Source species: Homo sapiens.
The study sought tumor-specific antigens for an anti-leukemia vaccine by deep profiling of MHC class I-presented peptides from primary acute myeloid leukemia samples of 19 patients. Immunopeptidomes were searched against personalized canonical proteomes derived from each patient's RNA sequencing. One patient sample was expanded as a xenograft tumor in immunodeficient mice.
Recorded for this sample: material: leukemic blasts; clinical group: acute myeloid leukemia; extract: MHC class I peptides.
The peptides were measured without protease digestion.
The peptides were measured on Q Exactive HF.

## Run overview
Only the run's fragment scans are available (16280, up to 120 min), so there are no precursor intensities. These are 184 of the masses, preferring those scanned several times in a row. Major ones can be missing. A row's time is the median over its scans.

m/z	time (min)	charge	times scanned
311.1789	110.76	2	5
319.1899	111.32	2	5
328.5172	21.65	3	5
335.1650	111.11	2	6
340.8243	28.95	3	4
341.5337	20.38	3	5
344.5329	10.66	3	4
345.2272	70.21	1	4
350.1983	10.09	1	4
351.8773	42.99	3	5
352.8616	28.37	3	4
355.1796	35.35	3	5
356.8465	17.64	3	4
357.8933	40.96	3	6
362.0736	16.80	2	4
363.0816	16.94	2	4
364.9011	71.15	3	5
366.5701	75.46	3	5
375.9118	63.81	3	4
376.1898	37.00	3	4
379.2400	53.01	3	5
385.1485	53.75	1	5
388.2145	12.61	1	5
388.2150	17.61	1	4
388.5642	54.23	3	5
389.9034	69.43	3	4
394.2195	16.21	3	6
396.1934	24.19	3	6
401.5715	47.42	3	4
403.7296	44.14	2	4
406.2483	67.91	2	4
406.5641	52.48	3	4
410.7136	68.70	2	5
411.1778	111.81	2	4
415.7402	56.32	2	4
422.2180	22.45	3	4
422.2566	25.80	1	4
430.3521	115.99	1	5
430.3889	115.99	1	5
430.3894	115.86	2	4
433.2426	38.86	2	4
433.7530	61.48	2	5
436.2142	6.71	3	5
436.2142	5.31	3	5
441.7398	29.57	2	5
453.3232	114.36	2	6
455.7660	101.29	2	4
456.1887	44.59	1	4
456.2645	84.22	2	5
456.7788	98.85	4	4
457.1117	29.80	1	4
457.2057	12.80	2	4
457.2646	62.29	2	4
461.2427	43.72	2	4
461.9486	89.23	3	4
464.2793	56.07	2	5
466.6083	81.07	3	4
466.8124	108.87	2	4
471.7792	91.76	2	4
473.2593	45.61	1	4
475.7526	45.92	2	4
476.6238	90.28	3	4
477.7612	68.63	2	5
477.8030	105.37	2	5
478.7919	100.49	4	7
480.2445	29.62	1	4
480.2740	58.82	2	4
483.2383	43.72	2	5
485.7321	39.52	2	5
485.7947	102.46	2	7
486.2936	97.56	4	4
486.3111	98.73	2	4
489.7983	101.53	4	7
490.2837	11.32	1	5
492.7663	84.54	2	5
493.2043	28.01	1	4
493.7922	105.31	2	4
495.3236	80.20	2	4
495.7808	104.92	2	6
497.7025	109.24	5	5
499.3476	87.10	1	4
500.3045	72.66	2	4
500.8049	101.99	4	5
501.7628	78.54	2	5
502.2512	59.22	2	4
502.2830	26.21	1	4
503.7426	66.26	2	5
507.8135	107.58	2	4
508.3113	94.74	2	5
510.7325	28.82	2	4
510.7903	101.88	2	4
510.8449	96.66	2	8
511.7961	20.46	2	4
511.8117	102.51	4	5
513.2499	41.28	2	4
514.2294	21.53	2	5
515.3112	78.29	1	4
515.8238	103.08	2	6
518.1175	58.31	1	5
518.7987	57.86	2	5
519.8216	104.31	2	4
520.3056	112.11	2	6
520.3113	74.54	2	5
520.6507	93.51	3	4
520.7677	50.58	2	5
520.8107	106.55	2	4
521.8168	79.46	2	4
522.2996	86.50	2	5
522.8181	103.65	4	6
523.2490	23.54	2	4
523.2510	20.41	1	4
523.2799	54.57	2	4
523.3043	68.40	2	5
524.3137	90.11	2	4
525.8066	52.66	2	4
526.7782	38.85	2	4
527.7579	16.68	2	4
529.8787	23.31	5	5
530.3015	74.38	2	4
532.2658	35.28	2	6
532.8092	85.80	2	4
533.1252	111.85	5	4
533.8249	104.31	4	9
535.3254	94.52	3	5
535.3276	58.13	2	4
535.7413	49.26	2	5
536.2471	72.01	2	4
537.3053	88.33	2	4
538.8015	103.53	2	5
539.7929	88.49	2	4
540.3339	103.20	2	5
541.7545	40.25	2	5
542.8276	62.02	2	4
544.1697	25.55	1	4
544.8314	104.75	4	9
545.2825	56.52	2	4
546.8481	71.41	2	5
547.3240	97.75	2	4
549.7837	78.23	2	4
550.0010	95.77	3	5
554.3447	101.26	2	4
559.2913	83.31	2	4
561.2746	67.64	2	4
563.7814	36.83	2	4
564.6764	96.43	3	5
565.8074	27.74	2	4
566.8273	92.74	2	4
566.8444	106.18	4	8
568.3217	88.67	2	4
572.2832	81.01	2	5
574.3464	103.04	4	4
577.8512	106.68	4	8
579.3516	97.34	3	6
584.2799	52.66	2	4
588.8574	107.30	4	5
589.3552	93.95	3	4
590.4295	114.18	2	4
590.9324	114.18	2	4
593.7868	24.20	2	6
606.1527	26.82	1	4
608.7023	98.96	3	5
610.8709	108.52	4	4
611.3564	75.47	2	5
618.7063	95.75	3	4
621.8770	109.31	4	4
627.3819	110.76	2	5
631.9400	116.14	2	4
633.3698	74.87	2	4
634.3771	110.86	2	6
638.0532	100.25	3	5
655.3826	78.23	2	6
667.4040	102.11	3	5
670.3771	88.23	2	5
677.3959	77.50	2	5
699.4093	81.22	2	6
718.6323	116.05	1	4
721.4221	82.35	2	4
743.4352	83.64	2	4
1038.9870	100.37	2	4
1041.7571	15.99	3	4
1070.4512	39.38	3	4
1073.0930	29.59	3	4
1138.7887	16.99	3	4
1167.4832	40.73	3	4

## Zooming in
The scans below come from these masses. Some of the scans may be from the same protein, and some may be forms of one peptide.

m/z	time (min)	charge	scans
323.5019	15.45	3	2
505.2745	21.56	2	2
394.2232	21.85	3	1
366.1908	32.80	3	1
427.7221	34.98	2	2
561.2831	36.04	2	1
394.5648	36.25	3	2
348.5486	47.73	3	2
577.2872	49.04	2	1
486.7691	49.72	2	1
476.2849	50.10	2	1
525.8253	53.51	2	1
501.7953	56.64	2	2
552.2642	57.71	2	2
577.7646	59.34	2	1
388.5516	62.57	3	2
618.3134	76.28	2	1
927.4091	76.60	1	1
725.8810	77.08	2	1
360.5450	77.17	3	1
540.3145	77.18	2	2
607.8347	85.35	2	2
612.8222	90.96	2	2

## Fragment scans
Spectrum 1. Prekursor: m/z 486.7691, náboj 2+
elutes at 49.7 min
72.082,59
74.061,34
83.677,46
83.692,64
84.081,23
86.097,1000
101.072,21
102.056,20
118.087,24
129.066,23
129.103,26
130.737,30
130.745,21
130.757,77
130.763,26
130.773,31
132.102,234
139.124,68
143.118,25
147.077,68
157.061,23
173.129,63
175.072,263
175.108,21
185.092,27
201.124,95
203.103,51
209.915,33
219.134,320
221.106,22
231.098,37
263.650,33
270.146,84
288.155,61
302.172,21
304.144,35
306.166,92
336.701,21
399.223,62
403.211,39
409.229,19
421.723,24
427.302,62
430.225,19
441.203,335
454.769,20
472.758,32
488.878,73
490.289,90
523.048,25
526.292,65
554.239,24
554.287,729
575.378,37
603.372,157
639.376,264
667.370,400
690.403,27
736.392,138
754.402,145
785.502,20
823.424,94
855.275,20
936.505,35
Peaks accounted for: 132.10 = y1+ +L, 219.13 = y2+ +S, 306.17 = y3+ +S, 304.14 = b2+ +M(+15.99)R, 441.20 = b3+ +H, 554.29 = b4+ +L, 667.37 = b5+ +I, 754.40 = b6+ +S, 201.12 = y2-H2O+, 288.16 = y3-H2O+, 490.29 = b4-CH4SO+, 603.37 = b5-CH4SO+, 690.40 = b6-CH4SO+, 736.39 = b6-H2O+, 823.42 = b7-H2O+, 526.29 = a4+, 639.38 = a5+, 454.77 = precursor-CH4SO++, 147.08 = int. SS-CO, 157.06 = int. SS-H2O, 175.07 = int. SS, 86.10 = imm(L/I)
Top hit: M(+15.99)RHLISSL, 0.95
Protein: E3 ubiquitin-protein ligase BRE1A (RNF20, Q5VTR2) (or a close relative)

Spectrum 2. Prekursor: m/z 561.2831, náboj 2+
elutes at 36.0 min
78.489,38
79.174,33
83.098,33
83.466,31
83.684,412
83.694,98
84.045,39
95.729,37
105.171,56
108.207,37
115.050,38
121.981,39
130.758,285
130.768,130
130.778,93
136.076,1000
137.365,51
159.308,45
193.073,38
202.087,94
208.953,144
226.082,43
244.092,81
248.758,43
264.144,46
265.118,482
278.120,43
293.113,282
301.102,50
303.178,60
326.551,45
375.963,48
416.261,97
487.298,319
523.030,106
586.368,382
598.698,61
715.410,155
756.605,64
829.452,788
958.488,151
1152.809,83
Peaks accounted for: 303.18 = y2+ +RQ, 416.26 = y3+ +L, 487.30 = y4+ +A, 586.37 = y5+ +V, 715.41 = y6+ +E, 829.45 = y7+ +N, 958.49 = y8+ +E, 293.11 = b2+ +YE, 265.12 = a2+, 226.08 = int. EN-H2O, 244.09 = int. EN, 84.05 = imm(E-H2O), 136.08 = imm(Y)
Top hit: YENEVALRQ, 0.99
Protein: Keratin, type I cytoskeletal 10 (KRT10, P13645) (or a close relative), a common contaminant

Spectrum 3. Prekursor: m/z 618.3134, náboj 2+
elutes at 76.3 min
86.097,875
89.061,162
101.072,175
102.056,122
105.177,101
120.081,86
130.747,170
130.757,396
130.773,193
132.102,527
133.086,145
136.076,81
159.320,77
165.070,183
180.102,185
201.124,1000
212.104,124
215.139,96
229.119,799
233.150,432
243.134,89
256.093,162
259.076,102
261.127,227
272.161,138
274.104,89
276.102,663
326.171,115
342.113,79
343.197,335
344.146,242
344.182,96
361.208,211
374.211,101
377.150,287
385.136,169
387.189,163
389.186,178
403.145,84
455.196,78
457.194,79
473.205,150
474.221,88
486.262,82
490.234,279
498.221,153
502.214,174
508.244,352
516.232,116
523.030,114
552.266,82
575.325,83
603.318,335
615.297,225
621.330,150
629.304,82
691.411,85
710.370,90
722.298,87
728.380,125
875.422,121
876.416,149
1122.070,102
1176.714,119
Peaks accounted for: 132.10 = y1+ +L, 233.15 = y2+ +T, 361.21 = y3+ +Q, 508.24 = y4+ +M(+15.99), 621.33 = y5+ +L, 229.12 = b2+ +VE, 344.15 = b3+ +D, 502.21 = b5+ +SA, 615.30 = b6+ +L, 728.38 = b7+ +L, 875.42 = b8+ +M(+15.99), 215.14 = y2-H2O+, 343.20 = y3-H2O+, 344.18 = y3-NH3+, 490.23 = y4-H2O+, 603.32 = y5-H2O+, 710.37 = b7-H2O+, 201.12 = a2+, 474.22 = a5+, 256.09 = int. DSA-H2O, 261.13 = int. LM(+15.99), 272.16 = int. SAL, 274.10 = int. DSA, 276.10 = int. M(+15.99)Q, 374.21 = int. LLM(+15.99), 377.15 = int. M(+15.99)QT, 387.19 = int. DSAL, 389.19 = int. LM(+15.99)Q, 403.15 = int. EDSA, 86.10 = imm(L/I), 101.07 = imm(Q), 102.06 = imm(E)
Top hit: VEDSALLM(+15.99)QTL, 0.99
Protein: Melanoma-associated antigen D1 (MAGED1, Q9Y5V3)

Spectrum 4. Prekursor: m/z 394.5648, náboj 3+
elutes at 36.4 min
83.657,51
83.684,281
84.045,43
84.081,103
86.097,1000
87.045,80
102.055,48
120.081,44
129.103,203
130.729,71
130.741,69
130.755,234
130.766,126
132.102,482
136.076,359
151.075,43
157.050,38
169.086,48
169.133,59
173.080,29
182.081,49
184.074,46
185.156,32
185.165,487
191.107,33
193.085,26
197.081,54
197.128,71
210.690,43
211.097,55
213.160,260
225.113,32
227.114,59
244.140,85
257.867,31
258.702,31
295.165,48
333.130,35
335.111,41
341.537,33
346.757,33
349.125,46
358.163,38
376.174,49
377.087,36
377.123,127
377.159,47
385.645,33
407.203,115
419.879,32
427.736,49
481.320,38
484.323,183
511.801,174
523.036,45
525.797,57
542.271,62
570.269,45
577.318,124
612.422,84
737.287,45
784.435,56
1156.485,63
Peaks accounted for: 132.10 = y1+ +L, 484.32 = y4+ +RPV, 612.42 = y5+ +K, 244.14 = b2+ +SR, 407.20 = b3+ +Y, 570.27 = b4+ +Y, 427.74 = b6++ +KR, 525.80 = b8++ +PV, 213.16 = y2-H2O+, 227.11 = b2-NH3+, 542.27 = a4+, 84.08 = imm(K-NH3), 86.10 = imm(L/I), 136.08 = imm(Y)
Top hit: SRYYKRPVL, 0.99
Protein: DNA repair endonuclease XPF (ERCC4, Q92889)

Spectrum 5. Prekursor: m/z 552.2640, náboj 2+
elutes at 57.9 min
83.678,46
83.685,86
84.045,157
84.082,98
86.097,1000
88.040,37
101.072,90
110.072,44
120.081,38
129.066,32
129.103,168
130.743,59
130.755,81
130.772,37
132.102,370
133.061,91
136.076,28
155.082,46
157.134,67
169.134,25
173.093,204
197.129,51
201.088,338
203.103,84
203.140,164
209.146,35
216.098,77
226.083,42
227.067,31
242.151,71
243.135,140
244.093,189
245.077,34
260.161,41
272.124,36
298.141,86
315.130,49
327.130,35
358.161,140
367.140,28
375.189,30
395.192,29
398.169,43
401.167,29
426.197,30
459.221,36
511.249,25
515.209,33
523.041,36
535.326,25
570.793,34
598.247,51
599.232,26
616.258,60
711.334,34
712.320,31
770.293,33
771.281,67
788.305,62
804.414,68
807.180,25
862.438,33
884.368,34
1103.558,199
Peaks accounted for: 132.10 = y1+ +L, 260.16 = y2+ +Q, 375.19 = y3+ +D, 201.09 = b2+ +AE, 272.12 = b3+ +A, 401.17 = b4+ +E, 515.21 = b5+ +N, 616.26 = b6+ +T, 242.15 = y2-H2O+, 243.14 = y2-NH3+, 358.16 = y3-NH3+, 598.25 = b6-H2O+, 599.23 = b6-NH3+, 711.33 = b7-H2O+, 712.32 = b7-NH3+, 173.09 = a2+, 216.10 = int. NT, 226.08 = int. EN-H2O, 244.09 = int. EN, 315.13 = int. AEN, 84.05 = imm(E-H2O), 86.10 = imm(L/I), 88.04 = imm(D), 101.07 = imm(Q)
Top hit: AEAENTIDQL, 0.99
Protein: Microtubule organization protein AKNA (AKNA, Q7Z591)

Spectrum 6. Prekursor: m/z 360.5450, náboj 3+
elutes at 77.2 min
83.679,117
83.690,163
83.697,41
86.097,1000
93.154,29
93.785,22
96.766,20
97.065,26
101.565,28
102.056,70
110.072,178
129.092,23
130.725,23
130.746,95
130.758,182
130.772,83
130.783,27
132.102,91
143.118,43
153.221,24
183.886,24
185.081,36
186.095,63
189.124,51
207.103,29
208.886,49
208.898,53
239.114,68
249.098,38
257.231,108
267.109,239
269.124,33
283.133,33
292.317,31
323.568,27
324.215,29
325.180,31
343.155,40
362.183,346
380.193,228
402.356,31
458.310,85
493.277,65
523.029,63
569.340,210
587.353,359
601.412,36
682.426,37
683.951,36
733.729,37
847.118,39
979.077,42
Peaks accounted for: 132.10 = y1+ +L, 189.12 = y2+ +G, 458.31 = y4+ +RI, 587.35 = y5+ +E, 267.11 = b2+ +HE, 380.19 = b3+ +L, 493.28 = b4+ +L, 569.34 = y5-H2O+, 682.43 = y6-H2O+, 249.10 = b2-H2O+, 362.18 = b3-H2O+, 239.11 = a2+, 86.10 = imm(L/I), 102.06 = imm(E), 110.07 = imm(H)
Top hit: HELLERIGL, 0.99
Protein: SAM and SH3 domain-containing protein 3 (SASH3, O75995)

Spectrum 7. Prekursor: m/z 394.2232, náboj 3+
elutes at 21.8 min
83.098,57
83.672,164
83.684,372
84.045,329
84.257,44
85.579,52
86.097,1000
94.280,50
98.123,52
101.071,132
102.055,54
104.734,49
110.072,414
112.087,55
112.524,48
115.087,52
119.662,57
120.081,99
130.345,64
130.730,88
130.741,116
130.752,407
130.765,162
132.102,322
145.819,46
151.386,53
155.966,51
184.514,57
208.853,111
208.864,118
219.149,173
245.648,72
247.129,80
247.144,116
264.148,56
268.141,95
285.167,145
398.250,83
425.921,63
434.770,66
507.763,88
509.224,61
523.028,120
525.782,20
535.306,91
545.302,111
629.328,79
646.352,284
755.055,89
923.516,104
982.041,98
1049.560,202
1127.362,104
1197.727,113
Peaks accounted for: 132.10 = y1+ +L, 545.30 = y4+ +REQ, 646.35 = y5+ +T, 285.17 = b2+ +QR, 398.25 = b3+ +I, 535.31 = b4+ +H, 1049.56 = b8+, 264.15 = y4-H2O++, 629.33 = y5-NH3+, 268.14 = b2-NH3+, 101.07 = a1+, 84.05 = imm(E-H2O), 86.10 = imm(L/I), 102.06 = imm(E), 110.07 = imm(H), 112.09 = imm(R-NH3)
Top hit: QRIHTREQL, 0.99
Protein: Zinc finger protein 549 (ZNF549, Q6P9A3)

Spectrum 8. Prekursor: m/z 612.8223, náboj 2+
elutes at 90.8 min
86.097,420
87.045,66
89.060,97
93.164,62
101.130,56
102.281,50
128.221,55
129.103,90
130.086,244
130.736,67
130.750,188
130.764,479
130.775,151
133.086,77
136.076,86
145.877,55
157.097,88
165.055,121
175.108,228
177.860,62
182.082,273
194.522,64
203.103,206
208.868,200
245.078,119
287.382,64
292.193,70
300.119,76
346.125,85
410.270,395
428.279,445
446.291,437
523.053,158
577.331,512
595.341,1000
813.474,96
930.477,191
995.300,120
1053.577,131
Peaks accounted for: -
Top hit: none found

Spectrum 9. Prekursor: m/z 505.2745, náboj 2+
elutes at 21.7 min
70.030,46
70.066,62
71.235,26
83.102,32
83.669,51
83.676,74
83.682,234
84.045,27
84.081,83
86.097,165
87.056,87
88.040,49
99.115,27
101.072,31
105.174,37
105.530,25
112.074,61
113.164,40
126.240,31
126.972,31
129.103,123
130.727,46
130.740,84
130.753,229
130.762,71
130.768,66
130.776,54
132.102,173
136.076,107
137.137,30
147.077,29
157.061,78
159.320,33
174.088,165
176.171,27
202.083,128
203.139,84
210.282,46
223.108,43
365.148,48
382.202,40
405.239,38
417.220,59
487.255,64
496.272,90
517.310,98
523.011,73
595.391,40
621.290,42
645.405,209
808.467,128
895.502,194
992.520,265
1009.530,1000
Peaks accounted for: 132.10 = y1+ +L, 203.14 = y2+ +A, 517.31 = y5+ +RSA, 645.41 = y6+ +K, 808.47 = y7+ +Y, 895.50 = y8+ +S, 202.08 = b2+ +NS, 365.15 = b3+ +Y, 87.06 = a1+, 174.09 = a2+, 496.27 = precursor-H2O++, 84.08 = imm(K-NH3), 86.10 = imm(L/I), 136.08 = imm(Y)
Top hit: NSYKRSAAL, 0.99
Protein: Probable phospholipid-transporting ATPase IIA (ATP9A, O75110) (or a close relative)

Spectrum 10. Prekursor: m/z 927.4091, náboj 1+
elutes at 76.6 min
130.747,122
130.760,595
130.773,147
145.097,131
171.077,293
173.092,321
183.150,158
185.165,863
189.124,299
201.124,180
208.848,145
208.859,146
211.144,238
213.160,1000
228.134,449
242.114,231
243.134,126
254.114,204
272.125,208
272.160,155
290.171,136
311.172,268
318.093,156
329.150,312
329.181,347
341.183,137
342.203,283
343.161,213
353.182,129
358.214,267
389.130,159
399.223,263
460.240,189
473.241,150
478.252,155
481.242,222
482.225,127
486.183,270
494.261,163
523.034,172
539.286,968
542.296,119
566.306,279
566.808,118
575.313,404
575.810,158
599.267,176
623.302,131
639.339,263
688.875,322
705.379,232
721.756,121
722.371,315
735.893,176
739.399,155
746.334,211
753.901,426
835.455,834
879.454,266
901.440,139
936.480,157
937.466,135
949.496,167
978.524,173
Peaks accounted for: 329.15 = y2+ +FY, 539.29 = y4+ +PL, 318.09 = b3+ +DSD, 389.13 = b4+ +A, 486.18 = b5+ +P, 599.27 = b6+ +L, 746.33 = b7+ +F
Top hit: DSDAPLFY, 0.90
Protein: Protein-lysine N-methyltransferase SMYD4 (SMYD4, Q8IYR2)

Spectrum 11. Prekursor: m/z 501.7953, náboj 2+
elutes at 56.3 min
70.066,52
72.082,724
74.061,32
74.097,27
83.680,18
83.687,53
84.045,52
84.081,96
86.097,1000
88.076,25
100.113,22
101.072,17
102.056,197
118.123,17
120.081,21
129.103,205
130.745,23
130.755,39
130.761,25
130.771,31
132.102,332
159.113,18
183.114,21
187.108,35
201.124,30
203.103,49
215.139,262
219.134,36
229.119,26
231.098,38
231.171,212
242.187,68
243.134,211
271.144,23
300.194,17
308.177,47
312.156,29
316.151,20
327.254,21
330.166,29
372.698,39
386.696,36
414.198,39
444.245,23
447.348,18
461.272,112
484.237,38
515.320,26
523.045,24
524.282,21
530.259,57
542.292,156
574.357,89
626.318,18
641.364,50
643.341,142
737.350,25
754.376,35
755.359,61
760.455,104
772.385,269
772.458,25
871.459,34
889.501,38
Peaks accounted for: 132.10 = y1+ +L, 461.27 = y4+ +KSN, 574.36 = y5+ +I, 760.46 = y7+ +SV, 889.50 = y8+ +E, 243.13 = b2+ +IE, 330.17 = b3+ +S, 229.12 = y2-NH3+, 316.15 = y3-NH3+, 444.25 = y4-NH3+, 312.16 = b3-H2O+, 215.14 = a2+, 159.11 = int. SV-CO, 187.11 = int. SV, 242.19 = int. IK, 300.19 = int. SVI, 72.08 = imm(V), 84.05 = imm(E-H2O), 84.08 = imm(K-NH3), 86.10 = imm(L/I), 102.06 = imm(E)
Top hit: IESVIKSNL, 0.99
Protein: Beta/gamma crystallin domain-containing protein 1 (CRYBG1, Q9Y4K1)

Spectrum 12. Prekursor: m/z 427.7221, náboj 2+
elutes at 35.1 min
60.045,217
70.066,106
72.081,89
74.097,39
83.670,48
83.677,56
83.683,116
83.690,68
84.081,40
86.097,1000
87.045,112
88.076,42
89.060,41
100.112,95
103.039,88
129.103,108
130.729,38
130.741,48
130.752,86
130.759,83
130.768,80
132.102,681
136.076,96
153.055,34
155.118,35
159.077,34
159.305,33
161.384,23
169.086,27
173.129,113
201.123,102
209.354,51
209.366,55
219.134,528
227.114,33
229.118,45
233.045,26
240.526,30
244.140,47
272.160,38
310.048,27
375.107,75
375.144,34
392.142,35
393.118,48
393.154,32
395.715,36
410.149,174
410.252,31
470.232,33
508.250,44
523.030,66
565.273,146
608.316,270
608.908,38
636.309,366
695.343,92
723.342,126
Peaks accounted for: 132.10 = y1+ +L, 219.13 = y2+ +S, 244.14 = b2+ +SR, 508.25 = b4+ +YT, 565.27 = b5+ +G, 636.31 = b6+ +A, 723.34 = b7+ +S, 201.12 = y2-H2O+, 272.16 = y3-H2O+, 227.11 = b2-NH3+, 60.05 = a1+, 608.32 = a6+, 695.34 = a7+, 159.08 = int. TG, 86.10 = imm(L/I), 136.08 = imm(Y)
Top hit: SRYTGASL, 0.98
Protein: Histone deacetylase 3 (HDAC3, O15379)

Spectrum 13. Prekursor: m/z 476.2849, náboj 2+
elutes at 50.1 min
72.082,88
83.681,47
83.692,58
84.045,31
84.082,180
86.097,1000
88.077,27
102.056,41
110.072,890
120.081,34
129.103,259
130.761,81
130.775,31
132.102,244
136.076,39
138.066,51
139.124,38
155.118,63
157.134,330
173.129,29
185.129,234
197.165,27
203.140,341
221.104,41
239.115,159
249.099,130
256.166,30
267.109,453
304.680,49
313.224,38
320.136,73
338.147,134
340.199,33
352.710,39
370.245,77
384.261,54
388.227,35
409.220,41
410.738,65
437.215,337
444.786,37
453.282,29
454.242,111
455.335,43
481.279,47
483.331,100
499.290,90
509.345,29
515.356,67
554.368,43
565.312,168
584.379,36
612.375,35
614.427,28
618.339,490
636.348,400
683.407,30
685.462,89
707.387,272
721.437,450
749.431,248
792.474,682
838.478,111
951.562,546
Peaks accounted for: 132.10 = y1+ +L, 203.14 = y2+ +A, 515.36 = y5+ +KAI, 614.43 = y6+ +V, 685.46 = y7+ +A, 267.11 = b2+ +HE, 338.15 = b3+ +A, 437.22 = b4+ +V, 565.31 = b5+ +K, 636.35 = b6+ +A, 749.43 = b7+ +I, 410.74 = b8++ +A, 185.13 = y2-H2O+, 249.10 = b2-H2O+, 320.14 = b3-H2O+, 618.34 = b6-H2O+, 239.12 = a2+, 409.22 = a4+, 721.44 = a7+, 951.56 = precursor+, 256.17 = int. AIA, 313.22 = int. KAI, 370.25 = int. AVKA, 384.26 = int. KAIA, 72.08 = imm(V), 84.05 = imm(E-H2O), 84.08 = imm(K-NH3), 86.10 = imm(L/I), 102.06 = imm(E), 110.07 = imm(H)
Top hit: HEAVKAIAL, 0.99
Protein: Probable phospholipid-transporting ATPase IIA (ATP9A, O75110)

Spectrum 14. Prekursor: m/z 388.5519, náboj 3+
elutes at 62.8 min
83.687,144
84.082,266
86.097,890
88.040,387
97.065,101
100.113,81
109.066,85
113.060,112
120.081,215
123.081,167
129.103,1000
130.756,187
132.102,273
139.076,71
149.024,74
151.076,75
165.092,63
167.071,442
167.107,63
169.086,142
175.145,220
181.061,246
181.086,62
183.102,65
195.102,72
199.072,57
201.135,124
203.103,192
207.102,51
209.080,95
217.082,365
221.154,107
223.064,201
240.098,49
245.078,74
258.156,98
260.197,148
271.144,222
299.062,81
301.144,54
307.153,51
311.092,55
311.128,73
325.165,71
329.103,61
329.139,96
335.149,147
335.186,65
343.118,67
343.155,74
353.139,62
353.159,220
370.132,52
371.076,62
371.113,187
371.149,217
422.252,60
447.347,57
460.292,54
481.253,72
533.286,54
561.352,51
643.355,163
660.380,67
Peaks accounted for: 132.10 = y1+ +L, 260.20 = y2+ +K, 460.29 = y7++, 245.08 = b2+ +DE, 88.04 = a1+, 217.08 = a2+, 561.35 = int. RLYK, 84.08 = imm(K-NH3), 86.10 = imm(L/I)
Top hit: DEQVRLYKL, 0.85
Protein: Lamin-B2 (LMNB2, Q03252)

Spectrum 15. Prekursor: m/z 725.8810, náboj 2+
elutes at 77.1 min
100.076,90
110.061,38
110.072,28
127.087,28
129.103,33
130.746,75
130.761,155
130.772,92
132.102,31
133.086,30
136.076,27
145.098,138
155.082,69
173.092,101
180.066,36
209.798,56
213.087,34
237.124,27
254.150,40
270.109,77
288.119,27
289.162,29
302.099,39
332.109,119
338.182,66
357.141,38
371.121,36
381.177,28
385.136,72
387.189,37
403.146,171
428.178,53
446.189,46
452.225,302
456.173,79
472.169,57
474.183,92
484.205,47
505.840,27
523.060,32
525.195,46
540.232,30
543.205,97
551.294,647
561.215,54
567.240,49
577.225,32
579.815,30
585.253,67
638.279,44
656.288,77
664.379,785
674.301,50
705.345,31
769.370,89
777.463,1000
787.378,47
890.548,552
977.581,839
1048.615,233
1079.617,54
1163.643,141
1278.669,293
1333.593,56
Peaks accounted for: 338.18 = y2+ +RY, 452.23 = y3+ +N, 551.29 = y4+ +V, 664.38 = y5+ +I, 777.46 = y6+ +L, 890.55 = y7+ +L, 977.58 = y8+ +S, 1048.62 = y9+ +A, 1163.64 = y10+ +D, 1278.67 = y11+ +D, 173.09 = b2+ +AT, 288.12 = b3+ +D, 403.15 = b4+ +D, 474.18 = b5+ +A, 561.22 = b6+ +S, 674.30 = b7+ +L, 787.38 = b8+ +L, 155.08 = b2-H2O+, 270.11 = b3-H2O+, 385.14 = b4-H2O+, 456.17 = b5-H2O+, 543.21 = b6-H2O+, 656.29 = b7-H2O+, 769.37 = b8-H2O+, 145.10 = a2+, 446.19 = a5+, 302.10 = int. DDA, 332.11 = int. TDD, 387.19 = int. DASL, 136.08 = imm(Y)
Top hit: ATDDASLLIVNRY, 0.99
Protein: E3 ubiquitin-protein ligase BRE1A (RNF20, Q5VTR2)

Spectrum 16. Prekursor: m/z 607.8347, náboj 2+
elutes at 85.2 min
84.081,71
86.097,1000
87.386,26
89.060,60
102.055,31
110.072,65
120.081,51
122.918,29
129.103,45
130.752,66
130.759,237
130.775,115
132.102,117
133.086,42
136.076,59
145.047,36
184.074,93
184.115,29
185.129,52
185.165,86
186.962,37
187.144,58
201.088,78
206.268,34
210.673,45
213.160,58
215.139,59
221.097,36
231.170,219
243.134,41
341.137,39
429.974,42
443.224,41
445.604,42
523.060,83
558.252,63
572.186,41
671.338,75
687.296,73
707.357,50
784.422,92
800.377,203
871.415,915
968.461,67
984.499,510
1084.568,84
Peaks accounted for: 132.10 = y1+ +L, 231.17 = y2+ +V, 201.09 = b2+ +AE, 443.22 = b4+ +NK, 558.25 = b5+ +D, 687.30 = b6+ +E, 800.38 = b7+ +I, 871.42 = b8+ +A, 984.50 = b9+ +L, 213.16 = y2-H2O+, 185.13 = int. IA, 215.14 = int. EI-CO, 243.13 = int. EI, 84.08 = imm(K-NH3), 86.10 = imm(L/I), 102.06 = imm(E)
Top hit: AENKDEIALVL, 0.99
Protein: X-ray repair cross-complementing protein 5 (XRCC5, P13010)

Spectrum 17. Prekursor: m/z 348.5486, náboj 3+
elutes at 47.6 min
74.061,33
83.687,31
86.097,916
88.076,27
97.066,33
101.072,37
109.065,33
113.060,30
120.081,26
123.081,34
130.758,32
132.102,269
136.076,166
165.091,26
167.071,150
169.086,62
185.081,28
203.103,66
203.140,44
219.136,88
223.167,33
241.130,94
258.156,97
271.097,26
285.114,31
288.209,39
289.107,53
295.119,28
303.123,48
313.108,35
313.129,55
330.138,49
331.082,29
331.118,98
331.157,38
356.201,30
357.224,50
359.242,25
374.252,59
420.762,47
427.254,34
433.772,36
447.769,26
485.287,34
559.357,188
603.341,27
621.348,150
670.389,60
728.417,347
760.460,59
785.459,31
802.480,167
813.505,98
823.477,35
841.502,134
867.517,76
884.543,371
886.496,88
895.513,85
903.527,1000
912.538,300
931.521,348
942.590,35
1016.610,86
Peaks accounted for: 132.10 = y1+ +L, 203.14 = y2+ +A, 559.36 = y5+ +SRL, 942.59 = y8+ +RVQ, 258.16 = b2+ +TR, 357.22 = b3+ +V, 485.29 = b4+ +Q, 728.42 = b6+ +SR, 841.50 = b7+ +L, 912.54 = b8+ +A, 670.39 = y6-NH3+, 241.13 = b2-NH3+, 356.20 = b6-NH3++, 895.51 = b8-NH3+, 447.77 = b8-H2O++, 74.06 = a1+, 813.51 = a7+, 884.54 = a8+, 86.10 = imm(L/I), 101.07 = imm(Q)
Top hit: TRVQSRLAL, 0.99
Protein: THO complex subunit 5 (THOC5, Q13769)

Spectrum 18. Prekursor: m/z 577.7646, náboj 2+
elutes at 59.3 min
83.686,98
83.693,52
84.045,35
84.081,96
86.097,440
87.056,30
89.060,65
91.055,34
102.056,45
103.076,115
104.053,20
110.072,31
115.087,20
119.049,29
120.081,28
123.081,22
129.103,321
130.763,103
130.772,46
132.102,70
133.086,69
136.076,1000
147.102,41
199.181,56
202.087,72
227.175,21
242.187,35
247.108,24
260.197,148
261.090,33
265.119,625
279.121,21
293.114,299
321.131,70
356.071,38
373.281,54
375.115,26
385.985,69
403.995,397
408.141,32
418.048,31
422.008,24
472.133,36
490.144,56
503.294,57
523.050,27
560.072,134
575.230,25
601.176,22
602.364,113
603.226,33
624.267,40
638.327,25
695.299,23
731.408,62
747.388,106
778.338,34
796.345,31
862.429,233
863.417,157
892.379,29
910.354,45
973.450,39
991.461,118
Peaks accounted for: 132.10 = y1+ +L, 260.20 = y2+ +K, 373.28 = y3+ +L, 747.39 = y7+, 991.46 = y9+ +ED, 293.11 = b2+ +YE, 408.14 = b3+ +D, 242.19 = y2-H2O+, 973.45 = y9-H2O+, 265.12 = a2+, 375.12 = int. DGSD, 84.05 = imm(E-H2O), 84.08 = imm(K-NH3), 86.10 = imm(L/I), 102.06 = imm(E), 136.08 = imm(Y)
Top hit: YEDGSDDLKL, 0.99
Protein: Drebrin (DBN1, Q16643)

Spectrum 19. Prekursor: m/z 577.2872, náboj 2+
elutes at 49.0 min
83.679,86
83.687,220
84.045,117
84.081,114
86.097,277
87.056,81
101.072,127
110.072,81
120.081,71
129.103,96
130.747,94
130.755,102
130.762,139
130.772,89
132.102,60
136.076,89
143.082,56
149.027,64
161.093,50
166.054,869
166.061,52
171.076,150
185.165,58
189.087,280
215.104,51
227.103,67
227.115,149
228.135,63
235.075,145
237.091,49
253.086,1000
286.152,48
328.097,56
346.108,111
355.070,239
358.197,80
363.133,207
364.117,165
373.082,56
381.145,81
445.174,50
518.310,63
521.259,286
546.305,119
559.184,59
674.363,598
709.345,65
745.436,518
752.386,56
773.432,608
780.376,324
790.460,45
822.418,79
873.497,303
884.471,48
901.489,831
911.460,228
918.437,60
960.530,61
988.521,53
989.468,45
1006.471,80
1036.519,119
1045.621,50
Peaks accounted for: 166.05 = y1+ +M(+15.99), 253.09 = y2+ +S, 381.15 = y3+ +Q, 286.15 = b2+ +ER, 546.31 = b4+ +FL, 674.36 = b5+ +Q, 773.43 = b6+ +V, 901.49 = b7+ +Q, 988.52 = b8+ +S, 189.09 = y2-CH4SO+, 235.08 = y2-H2O+, 363.13 = y3-H2O+, 364.12 = y3-NH3+, 884.47 = b7-NH3+, 518.31 = a4+, 745.44 = a6+, 873.50 = a7+, 960.53 = a8+, 228.14 = int. QV, 84.05 = imm(E-H2O), 86.10 = imm(L/I), 101.07 = imm(Q), 120.08 = imm(F)
Top hit: ERFLQVQSM(+15.99), 0.98
Protein: Dedicator of cytokinesis protein 2 (DOCK2, Q92608)

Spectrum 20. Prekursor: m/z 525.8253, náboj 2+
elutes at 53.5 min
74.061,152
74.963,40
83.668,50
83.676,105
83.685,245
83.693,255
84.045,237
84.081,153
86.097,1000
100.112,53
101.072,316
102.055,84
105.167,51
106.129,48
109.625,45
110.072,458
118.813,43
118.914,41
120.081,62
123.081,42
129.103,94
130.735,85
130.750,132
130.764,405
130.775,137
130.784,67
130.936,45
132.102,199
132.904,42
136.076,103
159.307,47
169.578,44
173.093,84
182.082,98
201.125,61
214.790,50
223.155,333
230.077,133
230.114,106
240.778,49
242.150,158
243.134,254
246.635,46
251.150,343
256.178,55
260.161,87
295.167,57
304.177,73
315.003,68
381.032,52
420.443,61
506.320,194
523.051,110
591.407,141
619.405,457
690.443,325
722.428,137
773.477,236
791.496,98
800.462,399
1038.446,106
Peaks accounted for: 132.10 = y1+ +L, 260.16 = y2+ +Q, 256.18 = b2+ +VR, 506.32 = b4+ +HL, 619.41 = b5+ +I, 690.44 = b6+ +A, 791.50 = b7+ +T, 242.15 = y2-H2O+, 243.13 = y2-NH3+, 773.48 = b7-H2O+, 591.41 = a5+, 74.06 = imm(T), 84.05 = imm(Q-NH3), 86.10 = imm(L/I), 101.07 = imm(Q), 110.07 = imm(H)
Top hit: VRHLIATQL, 0.99
Protein: Adhesion G protein-coupled receptor E5 (ADGRE5, P48960)

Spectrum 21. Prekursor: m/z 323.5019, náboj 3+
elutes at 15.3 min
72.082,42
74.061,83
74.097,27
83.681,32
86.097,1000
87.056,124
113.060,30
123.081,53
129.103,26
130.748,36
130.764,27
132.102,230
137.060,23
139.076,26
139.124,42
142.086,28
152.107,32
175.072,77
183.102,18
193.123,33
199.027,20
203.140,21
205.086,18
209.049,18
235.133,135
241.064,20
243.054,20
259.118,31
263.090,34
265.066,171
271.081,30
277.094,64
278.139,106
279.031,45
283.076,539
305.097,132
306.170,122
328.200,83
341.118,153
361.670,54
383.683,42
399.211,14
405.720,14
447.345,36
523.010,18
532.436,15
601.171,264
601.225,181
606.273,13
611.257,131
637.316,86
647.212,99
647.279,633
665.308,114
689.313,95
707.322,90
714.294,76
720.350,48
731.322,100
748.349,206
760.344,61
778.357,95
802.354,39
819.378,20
Peaks accounted for: 132.10 = y1+ +L, 203.14 = y2+ +A, 399.21 = b3+ +NQR, 665.31 = b5+ +EH, 383.68 = b6++ +T, 748.35 = b6-H2O+, 87.06 = a1+, 637.32 = a5+, 74.06 = imm(T), 86.10 = imm(L/I)
Top hit: NQREHTAL, 0.95
Protein: Large ribosomal subunit protein eL33 (RPL35A, P18077)

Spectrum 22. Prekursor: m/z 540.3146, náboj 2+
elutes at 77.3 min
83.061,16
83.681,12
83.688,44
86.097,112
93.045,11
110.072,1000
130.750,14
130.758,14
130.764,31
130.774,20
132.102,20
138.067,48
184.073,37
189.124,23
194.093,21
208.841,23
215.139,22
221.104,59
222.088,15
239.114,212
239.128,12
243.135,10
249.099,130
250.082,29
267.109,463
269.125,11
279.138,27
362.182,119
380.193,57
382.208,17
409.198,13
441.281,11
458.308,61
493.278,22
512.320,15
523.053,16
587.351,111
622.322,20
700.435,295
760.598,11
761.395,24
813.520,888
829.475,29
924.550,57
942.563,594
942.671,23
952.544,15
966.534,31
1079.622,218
The same neutral mass as scan 6, in a different charge state and at about the same time. The peaks in common include scan 6's b2+, b3+, b4+, y1+, y2+, y4+ and y5+.
Peaks accounted for: 132.10 = y1+ +L, 189.12 = y2+ +G, 458.31 = y4+ +RI, 587.35 = y5+ +E, 700.44 = y6+ +L, 813.52 = y7+ +L, 942.56 = y8+ +E, 267.11 = b2+ +HE, 380.19 = b3+ +L, 493.28 = b4+ +L, 622.32 = b5+ +E, 441.28 = y4-NH3+, 924.55 = y8-H2O+, 249.10 = b2-H2O+, 362.18 = b3-H2O+, 761.40 = b6-NH3+, 239.11 = a2+, 1079.62 = precursor+, 215.14 = int. EL-CO, 243.14 = int. EL, 512.32 = int. LLER, 86.10 = imm(L/I), 110.07 = imm(H)
Top hit: HELLERIGL, 0.99
Protein: SAM and SH3 domain-containing protein 3 (SASH3, O75995)

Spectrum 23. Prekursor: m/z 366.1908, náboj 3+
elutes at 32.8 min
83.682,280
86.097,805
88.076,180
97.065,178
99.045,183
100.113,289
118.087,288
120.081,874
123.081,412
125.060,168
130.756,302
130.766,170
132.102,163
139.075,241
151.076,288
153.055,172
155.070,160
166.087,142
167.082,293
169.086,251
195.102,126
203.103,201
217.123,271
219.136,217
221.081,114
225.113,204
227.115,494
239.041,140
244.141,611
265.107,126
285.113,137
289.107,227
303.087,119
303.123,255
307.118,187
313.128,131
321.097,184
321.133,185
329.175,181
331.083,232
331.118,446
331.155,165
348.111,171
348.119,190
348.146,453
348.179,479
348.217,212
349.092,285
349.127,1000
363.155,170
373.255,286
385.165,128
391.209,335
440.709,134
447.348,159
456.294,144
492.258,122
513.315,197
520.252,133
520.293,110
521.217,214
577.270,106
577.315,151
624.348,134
Peaks accounted for: 118.09 = y1+ +V, 373.26 = y3+ +RV, 520.29 = y4+ +M(+15.99), 577.32 = y5+ +G, 244.14 = b2+ +SR, 391.21 = b3+ +F, 520.25 = b4+ +E, 577.27 = b5+ +G, 440.71 = b7++ +M(+15.99)R, 456.29 = y4-CH4SO+, 513.32 = y5-CH4SO+, 227.12 = b2-NH3+, 492.26 = a4+, 120.08 = imm(F)
Top hit: SRFEGM(+15.99)RVV, 0.99
Protein: Sodium channel protein type 3 subunit alpha (SCN3A, Q9NY46) (or a close relative)

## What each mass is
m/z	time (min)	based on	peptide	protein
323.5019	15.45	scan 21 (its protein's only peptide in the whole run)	NQREHTAL	RPL35A (rests on one peptide)
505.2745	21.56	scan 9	NSYKRSAAL	ATP9A (or a close relative)
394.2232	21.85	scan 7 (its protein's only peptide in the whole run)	QRIHTREQL	ZNF549 (rests on one peptide)
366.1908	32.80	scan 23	SRFEGM(+15.99)RVV	SCN3A (or a close relative)
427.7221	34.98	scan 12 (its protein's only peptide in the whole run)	SRYTGASL	HDAC3 (rests on one peptide)
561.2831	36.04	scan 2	YENEVALRQ	KRT10 (or a close relative), a contaminant
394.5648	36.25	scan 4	SRYYKRPVL	ERCC4
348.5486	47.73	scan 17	TRVQSRLAL	THOC5
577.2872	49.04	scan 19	ERFLQVQSM(+15.99)	DOCK2
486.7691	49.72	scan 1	M(+15.99)RHLISSL	RNF20 (or a close relative)
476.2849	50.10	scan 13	HEAVKAIAL	ATP9A
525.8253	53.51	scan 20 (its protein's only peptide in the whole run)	VRHLIATQL	ADGRE5 (rests on one peptide)
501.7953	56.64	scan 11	IESVIKSNL	CRYBG1
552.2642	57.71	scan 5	AEAENTIDQL	AKNA
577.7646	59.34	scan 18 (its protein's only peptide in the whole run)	YEDGSDDLKL	DBN1 (rests on one peptide)
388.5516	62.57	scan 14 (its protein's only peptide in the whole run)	DEQVRLYKL	LMNB2 (rests on one peptide)
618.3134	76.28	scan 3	VEDSALLM(+15.99)QTL	MAGED1
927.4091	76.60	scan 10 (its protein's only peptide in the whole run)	DSDAPLFY	SMYD4 (rests on one peptide)
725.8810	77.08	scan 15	ATDDASLLIVNRY	RNF20
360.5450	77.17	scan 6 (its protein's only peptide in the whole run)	HELLERIGL	SASH3 (rests on one peptide)
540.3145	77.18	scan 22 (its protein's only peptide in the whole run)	HELLERIGL	SASH3 (rests on one peptide)
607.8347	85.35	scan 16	AENKDEIALVL	XRCC5
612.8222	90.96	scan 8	unknown	-

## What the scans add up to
- Scans 1 and 15: 2 peptides of E3 ubiquitin-protein ligase BRE1A (RNF20, Q5VTR2). These scans cover residues 84-96 and 476-483 of its 975 residues. 1 of the peptides could also come from a close relative.
- Scans 9 and 13: 2 peptides of Probable phospholipid-transporting ATPase IIA (ATP9A, O75110). These scans cover residues 457-465 and 834-842 of its 1047 residues. 1 of the peptides could also come from a close relative.